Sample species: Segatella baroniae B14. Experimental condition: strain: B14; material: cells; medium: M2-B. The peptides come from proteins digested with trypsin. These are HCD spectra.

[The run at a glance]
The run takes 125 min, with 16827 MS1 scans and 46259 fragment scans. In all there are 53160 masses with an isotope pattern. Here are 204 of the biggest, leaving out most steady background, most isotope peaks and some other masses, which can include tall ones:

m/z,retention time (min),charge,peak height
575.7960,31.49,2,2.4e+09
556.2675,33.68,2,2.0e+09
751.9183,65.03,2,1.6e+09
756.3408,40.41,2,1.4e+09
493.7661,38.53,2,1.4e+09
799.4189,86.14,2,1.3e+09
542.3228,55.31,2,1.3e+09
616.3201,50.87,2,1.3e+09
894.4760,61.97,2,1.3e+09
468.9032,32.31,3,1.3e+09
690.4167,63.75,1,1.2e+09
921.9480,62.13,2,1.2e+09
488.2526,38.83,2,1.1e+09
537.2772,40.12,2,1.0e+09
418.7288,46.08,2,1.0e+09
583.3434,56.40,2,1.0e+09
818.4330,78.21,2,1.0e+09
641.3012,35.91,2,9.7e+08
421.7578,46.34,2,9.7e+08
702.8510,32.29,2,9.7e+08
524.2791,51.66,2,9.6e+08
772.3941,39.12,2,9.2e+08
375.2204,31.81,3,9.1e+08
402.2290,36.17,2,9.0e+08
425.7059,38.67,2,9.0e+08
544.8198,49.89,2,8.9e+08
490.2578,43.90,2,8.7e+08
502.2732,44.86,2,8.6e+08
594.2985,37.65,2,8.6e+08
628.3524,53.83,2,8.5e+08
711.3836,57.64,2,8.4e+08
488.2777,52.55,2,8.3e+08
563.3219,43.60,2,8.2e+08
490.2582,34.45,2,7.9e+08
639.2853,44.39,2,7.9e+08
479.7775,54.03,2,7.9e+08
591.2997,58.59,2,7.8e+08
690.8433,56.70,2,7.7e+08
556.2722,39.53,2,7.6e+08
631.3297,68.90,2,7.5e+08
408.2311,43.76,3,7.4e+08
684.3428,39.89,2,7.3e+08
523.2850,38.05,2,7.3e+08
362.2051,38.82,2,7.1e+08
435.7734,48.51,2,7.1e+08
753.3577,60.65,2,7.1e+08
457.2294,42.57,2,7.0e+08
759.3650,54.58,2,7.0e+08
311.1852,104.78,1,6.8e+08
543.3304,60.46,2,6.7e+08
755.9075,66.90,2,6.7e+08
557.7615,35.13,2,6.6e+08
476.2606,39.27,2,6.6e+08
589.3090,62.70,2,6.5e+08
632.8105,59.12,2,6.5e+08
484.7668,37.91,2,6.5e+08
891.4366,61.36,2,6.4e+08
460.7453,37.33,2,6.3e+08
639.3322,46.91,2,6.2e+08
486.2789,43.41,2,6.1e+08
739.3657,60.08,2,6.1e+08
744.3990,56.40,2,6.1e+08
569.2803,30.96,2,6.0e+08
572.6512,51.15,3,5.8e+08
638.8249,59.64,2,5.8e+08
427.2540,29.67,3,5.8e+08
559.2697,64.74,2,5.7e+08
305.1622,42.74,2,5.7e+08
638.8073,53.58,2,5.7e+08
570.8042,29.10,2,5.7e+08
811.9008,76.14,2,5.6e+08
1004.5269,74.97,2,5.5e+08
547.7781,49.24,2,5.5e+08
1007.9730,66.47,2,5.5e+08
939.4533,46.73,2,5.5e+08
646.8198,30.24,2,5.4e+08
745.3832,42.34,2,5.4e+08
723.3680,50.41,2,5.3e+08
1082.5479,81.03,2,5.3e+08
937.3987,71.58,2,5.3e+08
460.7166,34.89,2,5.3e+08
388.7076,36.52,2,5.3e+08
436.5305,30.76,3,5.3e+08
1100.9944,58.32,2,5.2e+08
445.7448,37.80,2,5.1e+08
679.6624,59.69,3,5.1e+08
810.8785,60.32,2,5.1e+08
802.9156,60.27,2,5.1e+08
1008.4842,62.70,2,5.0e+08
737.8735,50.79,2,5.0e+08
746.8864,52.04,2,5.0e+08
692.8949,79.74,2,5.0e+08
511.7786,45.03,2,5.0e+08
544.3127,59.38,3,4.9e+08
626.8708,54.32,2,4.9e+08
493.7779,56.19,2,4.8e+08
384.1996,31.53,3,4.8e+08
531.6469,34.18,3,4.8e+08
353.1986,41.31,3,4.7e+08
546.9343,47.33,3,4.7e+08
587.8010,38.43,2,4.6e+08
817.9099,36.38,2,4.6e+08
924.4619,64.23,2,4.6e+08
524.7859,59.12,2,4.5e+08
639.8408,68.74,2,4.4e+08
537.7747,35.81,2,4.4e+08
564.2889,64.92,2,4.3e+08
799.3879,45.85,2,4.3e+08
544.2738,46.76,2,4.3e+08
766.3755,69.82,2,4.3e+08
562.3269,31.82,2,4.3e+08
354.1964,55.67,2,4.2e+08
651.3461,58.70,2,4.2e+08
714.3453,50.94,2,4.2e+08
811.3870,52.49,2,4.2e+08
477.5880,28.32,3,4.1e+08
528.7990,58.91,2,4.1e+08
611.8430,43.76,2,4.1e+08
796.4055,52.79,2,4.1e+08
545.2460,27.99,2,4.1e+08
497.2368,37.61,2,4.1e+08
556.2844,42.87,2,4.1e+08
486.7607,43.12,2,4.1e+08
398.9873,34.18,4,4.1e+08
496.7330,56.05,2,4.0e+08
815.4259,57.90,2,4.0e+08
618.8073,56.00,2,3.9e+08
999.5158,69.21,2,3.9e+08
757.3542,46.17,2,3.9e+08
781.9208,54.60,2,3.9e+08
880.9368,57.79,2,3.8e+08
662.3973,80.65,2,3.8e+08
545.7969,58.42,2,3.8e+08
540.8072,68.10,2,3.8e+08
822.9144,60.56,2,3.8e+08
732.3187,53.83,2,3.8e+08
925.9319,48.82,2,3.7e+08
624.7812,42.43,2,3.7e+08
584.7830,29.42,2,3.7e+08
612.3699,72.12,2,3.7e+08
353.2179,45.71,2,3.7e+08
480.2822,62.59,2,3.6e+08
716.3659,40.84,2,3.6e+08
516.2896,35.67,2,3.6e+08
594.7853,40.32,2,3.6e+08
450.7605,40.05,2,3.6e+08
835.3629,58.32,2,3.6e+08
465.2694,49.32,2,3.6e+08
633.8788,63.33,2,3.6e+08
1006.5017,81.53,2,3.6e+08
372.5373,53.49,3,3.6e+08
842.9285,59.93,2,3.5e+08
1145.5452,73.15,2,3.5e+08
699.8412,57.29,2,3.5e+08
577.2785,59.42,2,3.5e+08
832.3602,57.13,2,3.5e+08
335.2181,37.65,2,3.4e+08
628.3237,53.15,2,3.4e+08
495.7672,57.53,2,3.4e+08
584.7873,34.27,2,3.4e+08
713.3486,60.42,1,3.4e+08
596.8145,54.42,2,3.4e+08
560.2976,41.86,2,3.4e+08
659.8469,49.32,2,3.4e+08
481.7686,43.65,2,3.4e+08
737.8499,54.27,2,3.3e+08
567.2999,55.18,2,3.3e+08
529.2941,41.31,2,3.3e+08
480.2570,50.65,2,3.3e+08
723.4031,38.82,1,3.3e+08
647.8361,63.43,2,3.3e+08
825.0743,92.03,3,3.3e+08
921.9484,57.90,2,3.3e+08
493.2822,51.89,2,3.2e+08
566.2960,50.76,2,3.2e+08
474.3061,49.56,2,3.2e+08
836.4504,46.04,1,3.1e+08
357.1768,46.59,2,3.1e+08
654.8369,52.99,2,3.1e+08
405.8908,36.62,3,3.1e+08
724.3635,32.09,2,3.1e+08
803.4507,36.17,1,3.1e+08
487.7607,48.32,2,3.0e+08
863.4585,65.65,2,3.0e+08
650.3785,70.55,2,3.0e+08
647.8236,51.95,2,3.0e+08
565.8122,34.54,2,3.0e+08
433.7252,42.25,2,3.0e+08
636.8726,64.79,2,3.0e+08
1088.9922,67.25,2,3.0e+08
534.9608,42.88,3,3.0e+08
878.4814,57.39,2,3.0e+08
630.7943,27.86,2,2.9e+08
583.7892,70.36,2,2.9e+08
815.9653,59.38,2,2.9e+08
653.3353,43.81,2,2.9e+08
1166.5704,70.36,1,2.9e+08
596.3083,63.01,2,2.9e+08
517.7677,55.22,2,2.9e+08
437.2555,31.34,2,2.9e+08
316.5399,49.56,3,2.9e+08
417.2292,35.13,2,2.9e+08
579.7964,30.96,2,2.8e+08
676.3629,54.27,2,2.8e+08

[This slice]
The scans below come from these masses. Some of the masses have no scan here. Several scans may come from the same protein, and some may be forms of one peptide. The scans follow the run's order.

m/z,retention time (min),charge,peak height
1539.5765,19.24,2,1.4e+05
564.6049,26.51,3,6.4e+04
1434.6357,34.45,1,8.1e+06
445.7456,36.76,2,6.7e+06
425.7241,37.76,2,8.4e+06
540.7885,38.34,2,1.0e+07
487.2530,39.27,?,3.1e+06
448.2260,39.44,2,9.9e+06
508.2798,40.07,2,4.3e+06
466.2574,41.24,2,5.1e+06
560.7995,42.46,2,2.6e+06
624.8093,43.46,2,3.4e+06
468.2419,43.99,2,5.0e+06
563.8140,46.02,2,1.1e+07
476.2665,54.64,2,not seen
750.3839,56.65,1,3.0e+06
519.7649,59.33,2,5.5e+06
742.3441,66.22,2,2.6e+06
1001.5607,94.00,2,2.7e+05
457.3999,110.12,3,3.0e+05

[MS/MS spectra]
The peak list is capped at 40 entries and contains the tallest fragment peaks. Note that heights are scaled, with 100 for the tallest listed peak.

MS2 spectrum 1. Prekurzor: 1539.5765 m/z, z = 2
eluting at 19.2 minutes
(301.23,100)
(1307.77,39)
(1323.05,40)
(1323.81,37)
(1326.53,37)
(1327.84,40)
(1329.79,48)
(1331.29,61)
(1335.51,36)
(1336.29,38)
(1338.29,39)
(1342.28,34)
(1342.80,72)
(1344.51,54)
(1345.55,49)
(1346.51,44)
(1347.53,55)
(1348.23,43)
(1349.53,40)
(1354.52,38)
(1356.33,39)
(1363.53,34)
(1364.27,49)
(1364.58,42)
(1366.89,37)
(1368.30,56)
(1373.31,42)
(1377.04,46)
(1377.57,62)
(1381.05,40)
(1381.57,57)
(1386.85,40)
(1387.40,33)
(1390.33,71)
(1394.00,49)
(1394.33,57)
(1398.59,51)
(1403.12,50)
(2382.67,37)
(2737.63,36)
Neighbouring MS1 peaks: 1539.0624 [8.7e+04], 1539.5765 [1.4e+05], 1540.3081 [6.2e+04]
Top hit: unassigned

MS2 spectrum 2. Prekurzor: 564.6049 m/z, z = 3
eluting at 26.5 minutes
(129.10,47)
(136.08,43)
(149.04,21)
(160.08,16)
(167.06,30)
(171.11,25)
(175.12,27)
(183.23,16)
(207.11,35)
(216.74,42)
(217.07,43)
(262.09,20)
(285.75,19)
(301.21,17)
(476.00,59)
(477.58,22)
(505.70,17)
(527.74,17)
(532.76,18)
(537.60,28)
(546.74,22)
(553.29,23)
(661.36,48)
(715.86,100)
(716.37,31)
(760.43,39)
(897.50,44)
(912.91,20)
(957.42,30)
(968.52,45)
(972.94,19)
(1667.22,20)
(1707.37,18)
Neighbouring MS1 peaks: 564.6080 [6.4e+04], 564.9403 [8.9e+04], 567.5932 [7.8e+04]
Top hit: M[+15.9949]NPNNHAHVNSTLAR, probability 99%
Source protein: Alpha-glucosidase (susB, D8E0L9, Segatella baroniae)
What each peak is:
(129.10,47) unknown
(136.08,43) unknown
(149.04,21) unknown
(160.08,16) unknown
(167.06,30) unknown
(171.11,25) unknown
(175.12,27) y1
(183.23,16) unknown
(207.11,35) unknown
(216.74,42) unknown
(217.07,43) unknown
(262.09,20) b2
(285.75,19) unknown
(301.21,17) unknown
(476.00,59) unknown
(477.58,22) y13(3+)
(505.70,17) unknown
(527.74,17) unknown
(532.76,18) unknown
(537.60,28) unknown
(546.74,22) unknown
(553.29,23) y10(2+)
(661.36,48) y6
(715.86,100) y13(2+)
(716.37,31) unknown
(760.43,39) y7
(897.50,44) y8
(912.91,20) unknown
(957.42,30) unknown
(968.52,45) y9
(972.94,19) unknown
(1667.22,20) unknown
(1707.37,18) unknown

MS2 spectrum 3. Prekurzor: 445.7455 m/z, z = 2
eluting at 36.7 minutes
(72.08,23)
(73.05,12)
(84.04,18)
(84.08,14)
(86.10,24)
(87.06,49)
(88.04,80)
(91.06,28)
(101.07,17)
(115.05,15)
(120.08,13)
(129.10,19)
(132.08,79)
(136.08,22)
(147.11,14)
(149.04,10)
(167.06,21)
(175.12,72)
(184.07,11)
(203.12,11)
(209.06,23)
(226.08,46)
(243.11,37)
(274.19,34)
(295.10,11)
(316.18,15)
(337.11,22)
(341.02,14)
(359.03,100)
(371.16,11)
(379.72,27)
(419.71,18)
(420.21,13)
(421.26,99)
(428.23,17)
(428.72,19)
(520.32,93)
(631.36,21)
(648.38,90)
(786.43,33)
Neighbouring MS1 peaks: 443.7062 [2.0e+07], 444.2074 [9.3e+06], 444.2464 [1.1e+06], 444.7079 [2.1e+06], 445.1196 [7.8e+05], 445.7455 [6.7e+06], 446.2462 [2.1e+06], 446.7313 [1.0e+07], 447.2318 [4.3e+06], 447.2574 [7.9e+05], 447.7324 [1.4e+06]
Top hit: NQQVFVR, probability 99%
Source protein: Uncharacterized protein (PBR_1068, D8DUP8, Segatella baroniae)
What each peak is:
(72.08,23) Imm-V
(73.05,12) unknown
(84.04,18) Imm-Q-NH3
(84.08,14) unknown
(86.10,24) unknown
(87.06,49) a1
(88.04,80) unknown
(91.06,28) unknown
(101.07,17) Imm-Q
(115.05,15) unknown
(120.08,13) Imm-F
(129.10,19) unknown
(132.08,79) unknown
(136.08,22) unknown
(147.11,14) unknown
(149.04,10) unknown
(167.06,21) unknown
(175.12,72) y1
(184.07,11) unknown
(203.12,11) unknown
(209.06,23) unknown
(226.08,46) b2-NH3
(243.11,37) b2
(274.19,34) y2
(295.10,11) unknown
(316.18,15) y5-NH3(2+)
(337.11,22) unknown
(341.02,14) unknown
(359.03,100) unknown
(371.16,11) unknown
(379.72,27) unknown
(419.71,18) unknown
(420.21,13) unknown
(421.26,99) y3
(428.23,17) unknown
(428.72,19) unknown
(520.32,93) y4
(631.36,21) y5-NH3
(648.38,90) y5
(786.43,33) unknown

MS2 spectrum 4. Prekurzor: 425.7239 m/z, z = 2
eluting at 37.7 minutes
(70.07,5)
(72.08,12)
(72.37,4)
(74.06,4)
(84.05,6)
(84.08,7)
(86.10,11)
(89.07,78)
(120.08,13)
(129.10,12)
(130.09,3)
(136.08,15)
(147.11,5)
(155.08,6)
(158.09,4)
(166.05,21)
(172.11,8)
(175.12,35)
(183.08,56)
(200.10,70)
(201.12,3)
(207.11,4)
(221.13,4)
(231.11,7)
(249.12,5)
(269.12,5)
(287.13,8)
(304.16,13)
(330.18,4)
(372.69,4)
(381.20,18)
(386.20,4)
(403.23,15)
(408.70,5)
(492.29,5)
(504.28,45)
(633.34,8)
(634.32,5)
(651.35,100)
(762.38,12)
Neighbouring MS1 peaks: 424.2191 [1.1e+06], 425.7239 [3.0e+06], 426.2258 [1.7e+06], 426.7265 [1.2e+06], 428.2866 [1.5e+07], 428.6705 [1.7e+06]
Top hit: AQFTVER, probability 99%
Source protein: Uncharacterized protein (PBR_1068, D8DUP8, Segatella baroniae)
What each peak is:
(70.07,5) unknown
(72.08,12) Imm-V
(72.37,4) unknown
(74.06,4) Imm-T
(84.05,6) Imm-E-H2O
(84.08,7) unknown
(86.10,11) unknown
(89.07,78) unknown
(120.08,13) Imm-F
(129.10,12) unknown
(130.09,3) unknown
(136.08,15) unknown
(147.11,5) unknown
(155.08,6) unknown
(158.09,4) y1-NH3
(166.05,21) unknown
(172.11,8) a2
(175.12,35) y1
(183.08,56) b2-NH3
(200.10,70) b2
(201.12,3) internal-TV
(207.11,4) unknown
(221.13,4) internal-FT-CO
(231.11,7) internal-FT-H2O
(249.12,5) internal-FT
(269.12,5) unknown
(287.13,8) y2-NH3
(304.16,13) y2
(330.18,4) unknown
(372.69,4) unknown
(381.20,18) y6-H2O(2+)
(386.20,4) y3-NH3
(403.23,15) y3
(408.70,5) unknown
(492.29,5) unknown
(504.28,45) y4
(633.34,8) y5-H2O
(634.32,5) y5-NH3
(651.35,100) y5
(762.38,12) y6-NH3

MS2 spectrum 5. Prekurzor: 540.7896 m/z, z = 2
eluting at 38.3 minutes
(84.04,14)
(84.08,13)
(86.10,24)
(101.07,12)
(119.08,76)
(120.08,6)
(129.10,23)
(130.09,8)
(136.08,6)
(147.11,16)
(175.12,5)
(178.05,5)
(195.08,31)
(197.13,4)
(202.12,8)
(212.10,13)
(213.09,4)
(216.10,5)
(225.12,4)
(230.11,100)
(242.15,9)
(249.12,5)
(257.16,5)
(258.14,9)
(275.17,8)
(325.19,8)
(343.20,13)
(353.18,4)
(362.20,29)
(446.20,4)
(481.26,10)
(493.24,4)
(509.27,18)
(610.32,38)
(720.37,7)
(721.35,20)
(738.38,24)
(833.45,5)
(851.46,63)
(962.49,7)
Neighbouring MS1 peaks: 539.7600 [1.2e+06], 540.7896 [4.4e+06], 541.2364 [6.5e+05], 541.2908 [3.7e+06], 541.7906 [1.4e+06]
Top hit: TQLQTFSQK, probability 99%
Source protein: Uncharacterized protein (PBR_1068, D8DUP8, Segatella baroniae)
What each peak is:
(84.04,14) Imm-Q-NH3
(84.08,13) Imm-K-NH3
(86.10,24) Imm-L/I
(101.07,12) Imm-Q
(119.08,76) unknown
(120.08,6) Imm-F
(129.10,23) y1-H2O
(130.09,8) y1-NH3
(136.08,6) unknown
(147.11,16) y1
(175.12,5) unknown
(178.05,5) unknown
(195.08,31) unknown
(197.13,4) unknown
(202.12,8) a2
(212.10,13) b2-H2O
(213.09,4) b2-NH3
(216.10,5) internal-SQ
(225.12,4) unknown
(230.11,100) b2
(242.15,9) internal-QL
(249.12,5) internal-TF
(257.16,5) y2-H2O
(258.14,9) y2-NH3
(275.17,8) y2
(325.19,8) b3-H2O
(343.20,13) b3
(353.18,4) unknown
(362.20,29) y3
(446.20,4) unknown
(481.26,10) y8-H2O(2+)
(493.24,4) unknown
(509.27,18) y4
(610.32,38) y5
(720.37,7) y6-H2O
(721.35,20) y6-NH3
(738.38,24) y6
(833.45,5) y7-H2O
(851.46,63) y7
(962.49,7) y8-NH3

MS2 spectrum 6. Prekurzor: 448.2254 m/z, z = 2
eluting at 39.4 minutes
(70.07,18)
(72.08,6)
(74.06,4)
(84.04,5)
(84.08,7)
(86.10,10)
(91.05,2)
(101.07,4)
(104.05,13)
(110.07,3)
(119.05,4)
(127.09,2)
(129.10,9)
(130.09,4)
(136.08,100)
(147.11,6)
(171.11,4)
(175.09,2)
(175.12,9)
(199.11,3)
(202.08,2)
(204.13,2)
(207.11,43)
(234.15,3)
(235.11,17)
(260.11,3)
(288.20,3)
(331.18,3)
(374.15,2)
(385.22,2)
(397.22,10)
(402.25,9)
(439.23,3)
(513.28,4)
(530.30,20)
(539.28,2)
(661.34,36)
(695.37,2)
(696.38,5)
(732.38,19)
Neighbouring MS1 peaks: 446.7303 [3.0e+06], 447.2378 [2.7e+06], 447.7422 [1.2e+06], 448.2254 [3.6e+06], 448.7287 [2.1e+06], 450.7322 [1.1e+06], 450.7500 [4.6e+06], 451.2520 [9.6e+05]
Top hit: YAMQNIR, probability 99%
Source protein: Uncharacterized protein (PBR_1068, D8DUP8, Segatella baroniae)
What each peak is:
(70.07,18) unknown
(72.08,6) unknown
(74.06,4) unknown
(84.04,5) Imm-Q-NH3
(84.08,7) unknown
(86.10,10) Imm-L/I
(91.05,2) unknown
(101.07,4) Imm-Q
(104.05,13) Imm-M
(110.07,3) unknown
(119.05,4) unknown
(127.09,2) unknown
(129.10,9) unknown
(130.09,4) unknown
(136.08,100) Imm-Y
(147.11,6) unknown
(171.11,4) unknown
(175.09,2) unknown
(175.12,9) y1
(199.11,3) unknown
(202.08,2) unknown
(204.13,2) unknown
(207.11,43) a2
(234.15,3) unknown
(235.11,17) b2
(260.11,3) internal-MQ
(288.20,3) y2
(331.18,3) y5(2+)
(374.15,2) internal-MQN
(385.22,2) y3-NH3
(397.22,10) unknown
(402.25,9) y3
(439.23,3) unknown
(513.28,4) y4-NH3
(530.30,20) y4
(539.28,2) unknown
(661.34,36) y5
(695.37,2) unknown
(696.38,5) unknown
(732.38,19) y6

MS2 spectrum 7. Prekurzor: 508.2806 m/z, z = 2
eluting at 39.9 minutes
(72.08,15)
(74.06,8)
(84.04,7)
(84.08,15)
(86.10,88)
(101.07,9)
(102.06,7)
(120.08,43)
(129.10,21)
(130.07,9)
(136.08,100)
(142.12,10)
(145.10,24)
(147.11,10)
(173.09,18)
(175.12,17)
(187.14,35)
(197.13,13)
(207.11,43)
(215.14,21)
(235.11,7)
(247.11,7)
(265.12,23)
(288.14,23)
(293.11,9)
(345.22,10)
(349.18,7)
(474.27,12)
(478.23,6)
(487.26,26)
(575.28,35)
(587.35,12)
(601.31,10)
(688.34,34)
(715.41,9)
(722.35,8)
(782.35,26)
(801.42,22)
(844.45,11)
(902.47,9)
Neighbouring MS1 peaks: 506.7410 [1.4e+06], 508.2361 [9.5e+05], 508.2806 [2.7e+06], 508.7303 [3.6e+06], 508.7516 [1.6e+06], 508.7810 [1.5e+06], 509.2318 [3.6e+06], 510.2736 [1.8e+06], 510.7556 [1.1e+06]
Top hit: ITISNPTNR, probability 99%
Source protein: Uncharacterized protein (PBR_1068, D8DUP8, Segatella baroniae)
What each peak is:
(72.08,15) unknown
(74.06,8) Imm-T
(84.04,7) unknown
(84.08,15) unknown
(86.10,88) Imm-L/I
(101.07,9) unknown
(102.06,7) unknown
(120.08,43) unknown
(129.10,21) unknown
(130.07,9) unknown
(136.08,100) unknown
(142.12,10) unknown
(145.10,24) unknown
(147.11,10) unknown
(173.09,18) unknown
(175.12,17) y1
(187.14,35) a2
(197.13,13) b2-H2O
(207.11,43) unknown
(215.14,21) b2
(235.11,7) unknown
(247.11,7) unknown
(265.12,23) unknown
(288.14,23) unknown
(293.11,9) unknown
(345.22,10) unknown
(349.18,7) unknown
(474.27,12) unknown
(478.23,6) unknown
(487.26,26) y4
(575.28,35) unknown
(587.35,12) unknown
(601.31,10) y5
(688.34,34) y6
(715.41,9) unknown
(722.35,8) unknown
(782.35,26) unknown
(801.42,22) y7
(844.45,11) unknown
(902.47,9) y8
Probable second peptide in the scan: TAEQIEGIR [z=2] - b2 173.09, y3 345.22, y4 474.27, y5 587.35, y6 715.41, y7 844.45

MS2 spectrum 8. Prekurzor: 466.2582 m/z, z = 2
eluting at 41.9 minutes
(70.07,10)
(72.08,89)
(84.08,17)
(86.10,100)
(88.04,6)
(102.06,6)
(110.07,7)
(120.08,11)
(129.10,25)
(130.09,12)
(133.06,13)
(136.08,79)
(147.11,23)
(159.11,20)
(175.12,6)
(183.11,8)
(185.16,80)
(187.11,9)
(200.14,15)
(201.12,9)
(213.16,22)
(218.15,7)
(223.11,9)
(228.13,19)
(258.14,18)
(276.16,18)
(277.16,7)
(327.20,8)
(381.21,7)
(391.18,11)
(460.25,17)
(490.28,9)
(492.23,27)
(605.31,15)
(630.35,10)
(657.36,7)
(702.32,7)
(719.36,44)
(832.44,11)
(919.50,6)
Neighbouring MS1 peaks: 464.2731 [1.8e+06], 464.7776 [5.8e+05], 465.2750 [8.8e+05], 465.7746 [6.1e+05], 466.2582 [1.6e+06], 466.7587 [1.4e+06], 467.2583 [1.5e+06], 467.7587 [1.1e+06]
Top hit: VLNITDEK, probability 99%
Source protein: FKBP-type peptidyl-prolyl cis-trans isomerase SlyD (slyD, D8DZB2, Segatella baroniae)
What each peak is:
(70.07,10) unknown
(72.08,89) Imm-V
(84.08,17) Imm-K-NH3
(86.10,100) Imm-L/I
(88.04,6) Imm-D
(102.06,6) Imm-E
(110.07,7) unknown
(120.08,11) unknown
(129.10,25) y1-H2O
(130.09,12) y1-NH3
(133.06,13) unknown
(136.08,79) unknown
(147.11,23) y1
(159.11,20) unknown
(175.12,6) unknown
(183.11,8) unknown
(185.16,80) a2
(187.11,9) unknown
(200.14,15) internal-LN-CO
(201.12,9) unknown
(213.16,22) b2
(218.15,7) unknown
(223.11,9) unknown
(228.13,19) internal-LN
(258.14,18) y2-H2O
(276.16,18) y2
(277.16,7) unknown
(327.20,8) b3
(381.21,7) unknown
(391.18,11) y3
(460.25,17) unknown
(490.28,9) unknown
(492.23,27) y4
(605.31,15) y5
(630.35,10) unknown
(657.36,7) unknown
(702.32,7) unknown
(719.36,44) y6
(832.44,11) y7
(919.50,6) unknown

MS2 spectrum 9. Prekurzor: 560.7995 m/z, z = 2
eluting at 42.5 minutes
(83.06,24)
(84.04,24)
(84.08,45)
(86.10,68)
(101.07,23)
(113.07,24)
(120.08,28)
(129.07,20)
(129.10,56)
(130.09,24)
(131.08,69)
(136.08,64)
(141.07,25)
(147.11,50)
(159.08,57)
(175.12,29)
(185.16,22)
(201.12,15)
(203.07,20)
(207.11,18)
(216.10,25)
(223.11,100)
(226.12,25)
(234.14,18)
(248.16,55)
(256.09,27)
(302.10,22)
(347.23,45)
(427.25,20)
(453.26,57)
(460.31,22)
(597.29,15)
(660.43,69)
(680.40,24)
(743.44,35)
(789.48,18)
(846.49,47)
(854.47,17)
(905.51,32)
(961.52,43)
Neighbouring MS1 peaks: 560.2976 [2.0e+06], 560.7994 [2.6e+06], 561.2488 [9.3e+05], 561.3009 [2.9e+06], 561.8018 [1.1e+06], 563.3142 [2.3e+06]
Top hit: ASDGEVTLVTK via the M+1 peak, probability 90%; else TNPQAYVISK, probability 5%
Another sequence also explains some of the peaks.
Source protein: Putative polygalacturonase (PBR_0366, D8DY17, Segatella baroniae)
What each peak is, taking the likeliest candidate:
(83.06,24) unknown
(84.04,24) Imm-E-H2O
(84.08,45) Imm-K-NH3
(86.10,68) Imm-L/I
(101.07,23) unknown
(113.07,24) unknown
(120.08,28) unknown
(129.07,20) unknown
(129.10,56) y1-H2O
(130.09,24) y1-NH3
(131.08,69) a2
(136.08,64) unknown
(141.07,25) b2-H2O
(147.11,50) y1
(159.08,57) b2
(175.12,29) unknown
(185.16,22) unknown
(201.12,15) internal-VT
(203.07,20) internal-SD
(207.11,18) unknown
(216.10,25) unknown
(223.11,100) unknown
(226.12,25) unknown
(234.14,18) unknown
(248.16,55) y2
(256.09,27) b3-H2O
(302.10,22) internal-DGE
(347.23,45) y3
(427.25,20) unknown
(453.26,57) unknown
(460.31,22) y4
(597.29,15) unknown
(660.43,69) y6
(680.40,24) unknown
(743.44,35) unknown
(789.48,18) y7
(846.49,47) y8
(854.47,17) unknown
(905.51,32) unknown
(961.52,43) y9

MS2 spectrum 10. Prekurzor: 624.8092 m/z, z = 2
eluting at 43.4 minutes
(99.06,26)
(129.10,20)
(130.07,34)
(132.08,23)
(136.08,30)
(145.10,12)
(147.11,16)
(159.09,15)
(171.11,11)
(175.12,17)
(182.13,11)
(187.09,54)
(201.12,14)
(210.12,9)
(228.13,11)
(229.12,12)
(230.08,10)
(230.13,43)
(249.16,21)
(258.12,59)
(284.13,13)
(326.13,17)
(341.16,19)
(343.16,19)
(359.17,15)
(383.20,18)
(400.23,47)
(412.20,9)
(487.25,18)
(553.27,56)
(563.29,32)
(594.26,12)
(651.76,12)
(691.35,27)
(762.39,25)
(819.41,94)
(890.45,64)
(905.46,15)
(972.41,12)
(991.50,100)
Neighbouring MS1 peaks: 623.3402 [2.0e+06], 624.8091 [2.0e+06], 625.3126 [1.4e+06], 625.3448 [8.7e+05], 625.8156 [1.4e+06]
Top hit: AWTAGAQYPQR, probability 99%
Source protein: Uncharacterized protein (PBR_1068, D8DUP8, Segatella baroniae)
What each peak is:
(99.06,26) unknown
(129.10,20) unknown
(130.07,34) unknown
(132.08,23) unknown
(136.08,30) Imm-Y
(145.10,12) unknown
(147.11,16) unknown
(159.09,15) Imm-W
(171.11,11) unknown
(175.12,17) y1
(182.13,11) unknown
(187.09,54) unknown
(201.12,14) unknown
(210.12,9) unknown
(228.13,11) unknown
(229.12,12) unknown
(230.08,10) unknown
(230.13,43) a2
(249.16,21) unknown
(258.12,59) b2
(284.13,13) unknown
(326.13,17) unknown
(341.16,19) b3-H2O
(343.16,19) unknown
(359.17,15) b3
(383.20,18) y3-NH3
(400.23,47) y3
(412.20,9) b4-H2O
(487.25,18) y9-H2O(2+)
(553.27,56) unknown
(563.29,32) y4
(594.26,12) unknown
(651.76,12) unknown
(691.35,27) y5
(762.39,25) y6
(819.41,94) y7
(890.45,64) y8
(905.46,15) unknown
(972.41,12) unknown
(991.50,100) y9

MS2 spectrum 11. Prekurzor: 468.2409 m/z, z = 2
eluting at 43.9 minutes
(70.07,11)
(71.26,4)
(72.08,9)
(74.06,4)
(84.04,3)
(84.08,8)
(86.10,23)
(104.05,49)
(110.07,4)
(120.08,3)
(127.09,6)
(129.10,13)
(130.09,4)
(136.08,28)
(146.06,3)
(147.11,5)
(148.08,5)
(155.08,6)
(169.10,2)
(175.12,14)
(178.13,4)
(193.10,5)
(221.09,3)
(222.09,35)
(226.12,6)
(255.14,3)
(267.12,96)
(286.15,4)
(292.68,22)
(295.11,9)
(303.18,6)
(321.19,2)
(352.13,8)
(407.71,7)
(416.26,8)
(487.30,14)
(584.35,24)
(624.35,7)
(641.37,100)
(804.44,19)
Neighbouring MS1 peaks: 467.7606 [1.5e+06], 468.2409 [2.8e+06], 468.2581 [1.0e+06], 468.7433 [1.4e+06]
Top hit: MYGPALQR, probability 99%
Source protein: Uncharacterized protein (PBR_1068, D8DUP8, Segatella baroniae)
What each peak is:
(70.07,11) Imm-P
(71.26,4) unknown
(72.08,9) unknown
(74.06,4) unknown
(84.04,3) Imm-Q-NH3
(84.08,8) unknown
(86.10,23) Imm-L/I
(104.05,49) Imm-M
(110.07,4) unknown
(120.08,3) unknown
(127.09,6) internal-GP-CO
(129.10,13) unknown
(130.09,4) unknown
(136.08,28) Imm-Y
(146.06,3) unknown
(147.11,5) unknown
(148.08,5) unknown
(155.08,6) internal-GP
(169.10,2) internal-PA
(175.12,14) y1
(178.13,4) unknown
(193.10,5) internal-YG-CO
(221.09,3) internal-YG
(222.09,35) unknown
(226.12,6) internal-GPA
(255.14,3) unknown
(267.12,96) a2
(286.15,4) y2-NH3
(292.68,22) y5(2+)
(295.11,9) b2
(303.18,6) y2
(321.19,2) y6(2+)
(352.13,8) b3
(407.71,7) unknown
(416.26,8) y3
(487.30,14) y4
(584.35,24) y5
(624.35,7) y6-NH3
(641.37,100) y6
(804.44,19) y7

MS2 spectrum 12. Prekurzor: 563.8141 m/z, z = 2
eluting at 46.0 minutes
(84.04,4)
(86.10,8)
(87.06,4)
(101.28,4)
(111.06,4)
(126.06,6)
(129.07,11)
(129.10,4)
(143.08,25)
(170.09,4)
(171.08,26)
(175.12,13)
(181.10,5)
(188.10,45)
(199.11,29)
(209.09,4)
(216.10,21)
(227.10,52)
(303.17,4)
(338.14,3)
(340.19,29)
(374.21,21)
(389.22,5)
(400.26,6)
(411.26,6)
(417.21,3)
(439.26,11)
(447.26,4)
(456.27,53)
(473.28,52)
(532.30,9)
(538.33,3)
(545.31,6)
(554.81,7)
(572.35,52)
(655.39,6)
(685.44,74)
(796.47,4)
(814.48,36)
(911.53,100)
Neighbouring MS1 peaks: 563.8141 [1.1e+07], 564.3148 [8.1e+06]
Top hit: NTPELVVAQR, probability 99%
Source protein: Uncharacterized protein (PBR_1068, D8DUP8, Segatella baroniae)
What each peak is:
(84.04,4) Imm-E-H2O
(86.10,8) Imm-L/I
(87.06,4) a1
(101.28,4) unknown
(111.06,4) unknown
(126.06,6) unknown
(129.07,11) unknown
(129.10,4) unknown
(143.08,25) unknown
(170.09,4) unknown
(171.08,26) unknown
(175.12,13) y1
(181.10,5) internal-TP-H2O
(188.10,45) a2
(199.11,29) internal-TP
(209.09,4) internal-PE-H2O
(216.10,21) b2
(227.10,52) internal-PE
(303.17,4) unknown
(338.14,3) unknown
(340.19,29) internal-PEL
(374.21,21) y3
(389.22,5) unknown
(400.26,6) unknown
(411.26,6) unknown
(417.21,3) unknown
(439.26,11) internal-PELV
(447.26,4) y8-H2O(2+)
(456.27,53) y8(2+)
(473.28,52) y4
(532.30,9) unknown
(538.33,3) unknown
(545.31,6) unknown
(554.81,7) parent-H2O(2+)
(572.35,52) y5
(655.39,6) unknown
(685.44,74) y6
(796.47,4) y7-H2O
(814.48,36) y7
(911.53,100) y8

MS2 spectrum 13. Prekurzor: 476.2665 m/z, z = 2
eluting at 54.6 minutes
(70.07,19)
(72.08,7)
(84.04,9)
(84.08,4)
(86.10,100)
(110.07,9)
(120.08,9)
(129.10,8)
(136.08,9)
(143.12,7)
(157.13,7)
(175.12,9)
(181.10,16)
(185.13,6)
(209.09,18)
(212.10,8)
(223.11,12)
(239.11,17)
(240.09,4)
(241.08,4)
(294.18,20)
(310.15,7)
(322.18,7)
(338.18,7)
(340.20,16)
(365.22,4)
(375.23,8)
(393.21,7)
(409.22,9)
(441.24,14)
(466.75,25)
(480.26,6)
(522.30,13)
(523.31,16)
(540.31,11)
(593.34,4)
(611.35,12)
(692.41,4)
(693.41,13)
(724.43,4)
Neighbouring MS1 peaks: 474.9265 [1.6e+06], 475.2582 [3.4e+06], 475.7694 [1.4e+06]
Top hit: EPLAVTHAL via the M+1 peak, probability 90%
Source protein: Uncharacterized protein (PBR_1068, D8DUP8, Segatella baroniae)
What each peak is:
(70.07,19) Imm-P
(72.08,7) Imm-V
(84.04,9) Imm-E-H2O
(84.08,4) unknown
(86.10,100) Imm-L/I
(110.07,9) Imm-H
(120.08,9) unknown
(129.10,8) unknown
(136.08,9) unknown
(143.12,7) unknown
(157.13,7) unknown
(175.12,9) unknown
(181.10,16) unknown
(185.13,6) y2-H2O
(209.09,18) b2-H2O
(212.10,8) unknown
(223.11,12) unknown
(239.11,17) internal-TH
(240.09,4) unknown
(241.08,4) unknown
(294.18,20) unknown
(310.15,7) internal-THA
(322.18,7) b3-H2O
(338.18,7) internal-VTH
(340.20,16) y3
(365.22,4) unknown
(375.23,8) unknown
(393.21,7) b4-H2O
(409.22,9) internal-AVTH
(441.24,14) y4
(466.75,25) unknown
(480.26,6) unknown
(522.30,13) y5-H2O
(523.31,16) y5-H2O M+1
(540.31,11) y5
(593.34,4) unknown
(611.35,12) unknown
(692.41,4) unknown
(693.41,13) unknown
(724.43,4) y7

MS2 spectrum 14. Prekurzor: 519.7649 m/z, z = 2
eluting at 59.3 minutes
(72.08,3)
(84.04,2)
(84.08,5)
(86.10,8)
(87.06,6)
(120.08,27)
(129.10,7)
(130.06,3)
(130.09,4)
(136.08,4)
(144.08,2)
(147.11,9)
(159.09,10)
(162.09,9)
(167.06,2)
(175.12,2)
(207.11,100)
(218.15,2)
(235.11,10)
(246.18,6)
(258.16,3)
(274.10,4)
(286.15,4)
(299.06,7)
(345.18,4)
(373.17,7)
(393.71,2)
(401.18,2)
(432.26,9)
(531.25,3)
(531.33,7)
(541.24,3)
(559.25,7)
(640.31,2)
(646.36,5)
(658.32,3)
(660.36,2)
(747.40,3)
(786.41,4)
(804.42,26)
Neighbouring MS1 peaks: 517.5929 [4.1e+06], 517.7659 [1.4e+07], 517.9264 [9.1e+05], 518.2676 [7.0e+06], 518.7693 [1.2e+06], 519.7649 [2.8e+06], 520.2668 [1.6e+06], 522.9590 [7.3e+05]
Top hit: SFGTDVWVK, probability 99%
Source protein: Uncharacterized protein (PBR_1068, D8DUP8, Segatella baroniae)
What each peak is:
(72.08,3) Imm-V
(84.04,2) unknown
(84.08,5) Imm-K-NH3
(86.10,8) unknown
(87.06,6) unknown
(120.08,27) Imm-F
(129.10,7) y1-H2O
(130.06,3) unknown
(130.09,4) y1-NH3
(136.08,4) unknown
(144.08,2) unknown
(147.11,9) y1
(159.09,10) Imm-W
(162.09,9) unknown
(167.06,2) unknown
(175.12,2) unknown
(207.11,100) a2
(218.15,2) unknown
(235.11,10) b2
(246.18,6) y2
(258.16,3) internal-VW-CO
(274.10,4) internal-GTD
(286.15,4) internal-VW
(299.06,7) unknown
(345.18,4) unknown
(373.17,7) internal-GTDV
(393.71,2) y7-H2O(2+)
(401.18,2) internal-DVW
(432.26,9) y3
(531.25,3) unknown
(531.33,7) y4
(541.24,3) unknown
(559.25,7) unknown
(640.31,2) unknown
(646.36,5) y5
(658.32,3) unknown
(660.36,2) unknown
(747.40,3) y6
(786.41,4) y7-H2O
(804.42,26) y7

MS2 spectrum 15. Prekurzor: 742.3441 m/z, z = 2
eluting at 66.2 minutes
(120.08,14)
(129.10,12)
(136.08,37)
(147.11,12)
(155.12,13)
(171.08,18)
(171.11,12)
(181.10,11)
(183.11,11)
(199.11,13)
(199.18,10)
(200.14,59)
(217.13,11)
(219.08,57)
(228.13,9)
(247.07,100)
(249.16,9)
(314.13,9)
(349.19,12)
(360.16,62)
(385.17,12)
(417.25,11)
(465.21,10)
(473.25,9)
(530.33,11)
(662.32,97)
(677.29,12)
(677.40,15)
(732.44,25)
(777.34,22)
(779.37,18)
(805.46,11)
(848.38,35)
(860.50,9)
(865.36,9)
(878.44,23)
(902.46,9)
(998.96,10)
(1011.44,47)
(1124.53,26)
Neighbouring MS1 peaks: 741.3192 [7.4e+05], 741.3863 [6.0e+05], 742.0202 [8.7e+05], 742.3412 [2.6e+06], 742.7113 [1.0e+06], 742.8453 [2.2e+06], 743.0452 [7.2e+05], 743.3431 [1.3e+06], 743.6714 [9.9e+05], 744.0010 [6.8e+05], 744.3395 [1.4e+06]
Top hit: DMILYADPTDAMK, probability 99%
Source protein: Uncharacterized protein (PBR_1068, D8DUP8, Segatella baroniae)
What each peak is:
(120.08,14) unknown
(129.10,12) y1-H2O
(136.08,37) Imm-Y
(147.11,12) y1
(155.12,13) unknown
(171.08,18) unknown
(171.11,12) internal-PT-CO
(181.10,11) internal-PT-H2O
(183.11,11) unknown
(199.11,13) internal-PT
(199.18,10) unknown
(200.14,59) unknown
(217.13,11) unknown
(219.08,57) a2
(228.13,9) unknown
(247.07,100) b2
(249.16,9) unknown
(314.13,9) internal-DPT
(349.19,12) y3
(360.16,62) b3
(385.17,12) internal-ADPT
(417.25,11) unknown
(465.21,10) unknown
(473.25,9) b4
(530.33,11) unknown
(662.32,97) y6
(677.29,12) unknown
(677.40,15) unknown
(732.44,25) unknown
(777.34,22) y7
(779.37,18) unknown
(805.46,11) unknown
(848.38,35) y8
(860.50,9) unknown
(865.36,9) unknown
(878.44,23) unknown
(902.46,9) unknown
(998.96,10) unknown
(1011.44,47) y9
(1124.53,26) y10

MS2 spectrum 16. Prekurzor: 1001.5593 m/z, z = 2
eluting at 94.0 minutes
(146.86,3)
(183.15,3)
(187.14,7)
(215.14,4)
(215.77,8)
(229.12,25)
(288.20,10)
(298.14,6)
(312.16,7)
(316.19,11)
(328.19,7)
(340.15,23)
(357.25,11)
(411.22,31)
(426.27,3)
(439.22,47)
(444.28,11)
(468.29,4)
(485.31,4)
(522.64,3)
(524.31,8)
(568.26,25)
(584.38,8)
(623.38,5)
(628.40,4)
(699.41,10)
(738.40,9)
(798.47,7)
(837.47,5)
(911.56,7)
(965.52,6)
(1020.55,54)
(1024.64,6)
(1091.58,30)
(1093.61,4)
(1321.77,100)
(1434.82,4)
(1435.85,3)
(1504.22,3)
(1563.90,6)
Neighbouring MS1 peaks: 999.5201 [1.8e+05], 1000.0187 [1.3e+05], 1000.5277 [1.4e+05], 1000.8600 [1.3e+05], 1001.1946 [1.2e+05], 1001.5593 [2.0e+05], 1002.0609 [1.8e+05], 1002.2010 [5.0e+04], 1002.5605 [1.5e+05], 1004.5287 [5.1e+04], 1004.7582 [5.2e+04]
Top hit: [-17.0265]-QEVVEIPAELLVDVQPLK, probability 99%
Source protein: Uncharacterized protein (PBR_1068, D8DUP8, Segatella baroniae)
What each peak is:
(146.86,3) unknown
(183.15,3) unknown
(187.14,7) unknown
(215.14,4) unknown
(215.77,8) unknown
(229.12,25) internal-EV
(288.20,10) unknown
(298.14,6) internal-PAE
(312.16,7) a3
(316.19,11) unknown
(328.19,7) internal-EVV
(340.15,23) b3
(357.25,11) y3
(411.22,31) a4
(426.27,3) unknown
(439.22,47) b4
(444.28,11) unknown
(468.29,4) y4-NH3
(485.31,4) y4
(522.64,3) unknown
(524.31,8) internal-PAELL
(568.26,25) b5
(584.38,8) y5
(623.38,5) internal-PAELLV
(628.40,4) unknown
(699.41,10) y6
(738.40,9) unknown
(798.47,7) y7
(837.47,5) unknown
(911.56,7) y8
(965.52,6) unknown
(1020.55,54) unknown
(1024.64,6) y9
(1091.58,30) unknown
(1093.61,4) unknown
(1321.77,100) y12
(1434.82,4) unknown
(1435.85,3) unknown
(1504.22,3) unknown
(1563.90,6) y14

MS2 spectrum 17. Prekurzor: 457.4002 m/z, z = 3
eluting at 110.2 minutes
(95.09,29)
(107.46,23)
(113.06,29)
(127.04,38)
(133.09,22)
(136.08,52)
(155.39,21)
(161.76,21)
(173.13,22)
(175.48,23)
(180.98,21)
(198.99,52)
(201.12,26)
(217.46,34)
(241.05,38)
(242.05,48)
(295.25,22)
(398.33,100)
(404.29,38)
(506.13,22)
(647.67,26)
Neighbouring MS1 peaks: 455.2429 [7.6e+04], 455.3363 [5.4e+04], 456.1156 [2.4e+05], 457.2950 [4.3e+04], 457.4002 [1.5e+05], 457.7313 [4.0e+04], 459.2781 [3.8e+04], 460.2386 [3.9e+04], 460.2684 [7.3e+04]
Top hit: unidentified

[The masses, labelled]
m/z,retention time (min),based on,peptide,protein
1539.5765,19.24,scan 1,unlabelled,-
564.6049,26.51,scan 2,M[+15.9949]NPNNHAHVNSTLAR,susB
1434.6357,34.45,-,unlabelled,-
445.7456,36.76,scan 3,NQQVFVR,Uncharacterized protein (D8DUP8)
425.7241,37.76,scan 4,AQFTVER,Uncharacterized protein (D8DUP8)
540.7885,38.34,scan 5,TQLQTFSQK,Uncharacterized protein (D8DUP8)
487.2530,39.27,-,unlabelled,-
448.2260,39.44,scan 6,YAMQNIR,Uncharacterized protein (D8DUP8)
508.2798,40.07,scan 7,ITISNPTNR,Uncharacterized protein (D8DUP8)
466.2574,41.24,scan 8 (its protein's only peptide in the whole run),VLNITDEK,slyD (rests on one peptide)
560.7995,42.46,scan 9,ASDGEVTLVTK via the M+1 peak,Putative polygalacturonase (D8DY17)
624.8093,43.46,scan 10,AWTAGAQYPQR,Uncharacterized protein (D8DUP8)
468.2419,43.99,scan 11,MYGPALQR,Uncharacterized protein (D8DUP8)
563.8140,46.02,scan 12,NTPELVVAQR,Uncharacterized protein (D8DUP8)
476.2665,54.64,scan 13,EPLAVTHAL via the M+1 peak,Uncharacterized protein (D8DUP8)
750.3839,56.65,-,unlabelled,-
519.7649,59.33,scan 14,SFGTDVWVK,Uncharacterized protein (D8DUP8)
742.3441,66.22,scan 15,DMILYADPTDAMK,Uncharacterized protein (D8DUP8)
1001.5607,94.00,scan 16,[-17.0265]-QEVVEIPAELLVDVQPLK,Uncharacterized protein (D8DUP8)
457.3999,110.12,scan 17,unlabelled,-

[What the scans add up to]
- Scans 3, 4, 5, 6, 7, 10, 11, 12, 13, 14, 15 and 16: 12 peptides of Uncharacterized protein (PBR_1068, D8DUP8, Segatella baroniae). These scans cover residues 25-33, 36-53, 57-63, 92-98, 106-116, 131-138, 143-161, 308-320, 339-347 and 392-407 of its 407 residues.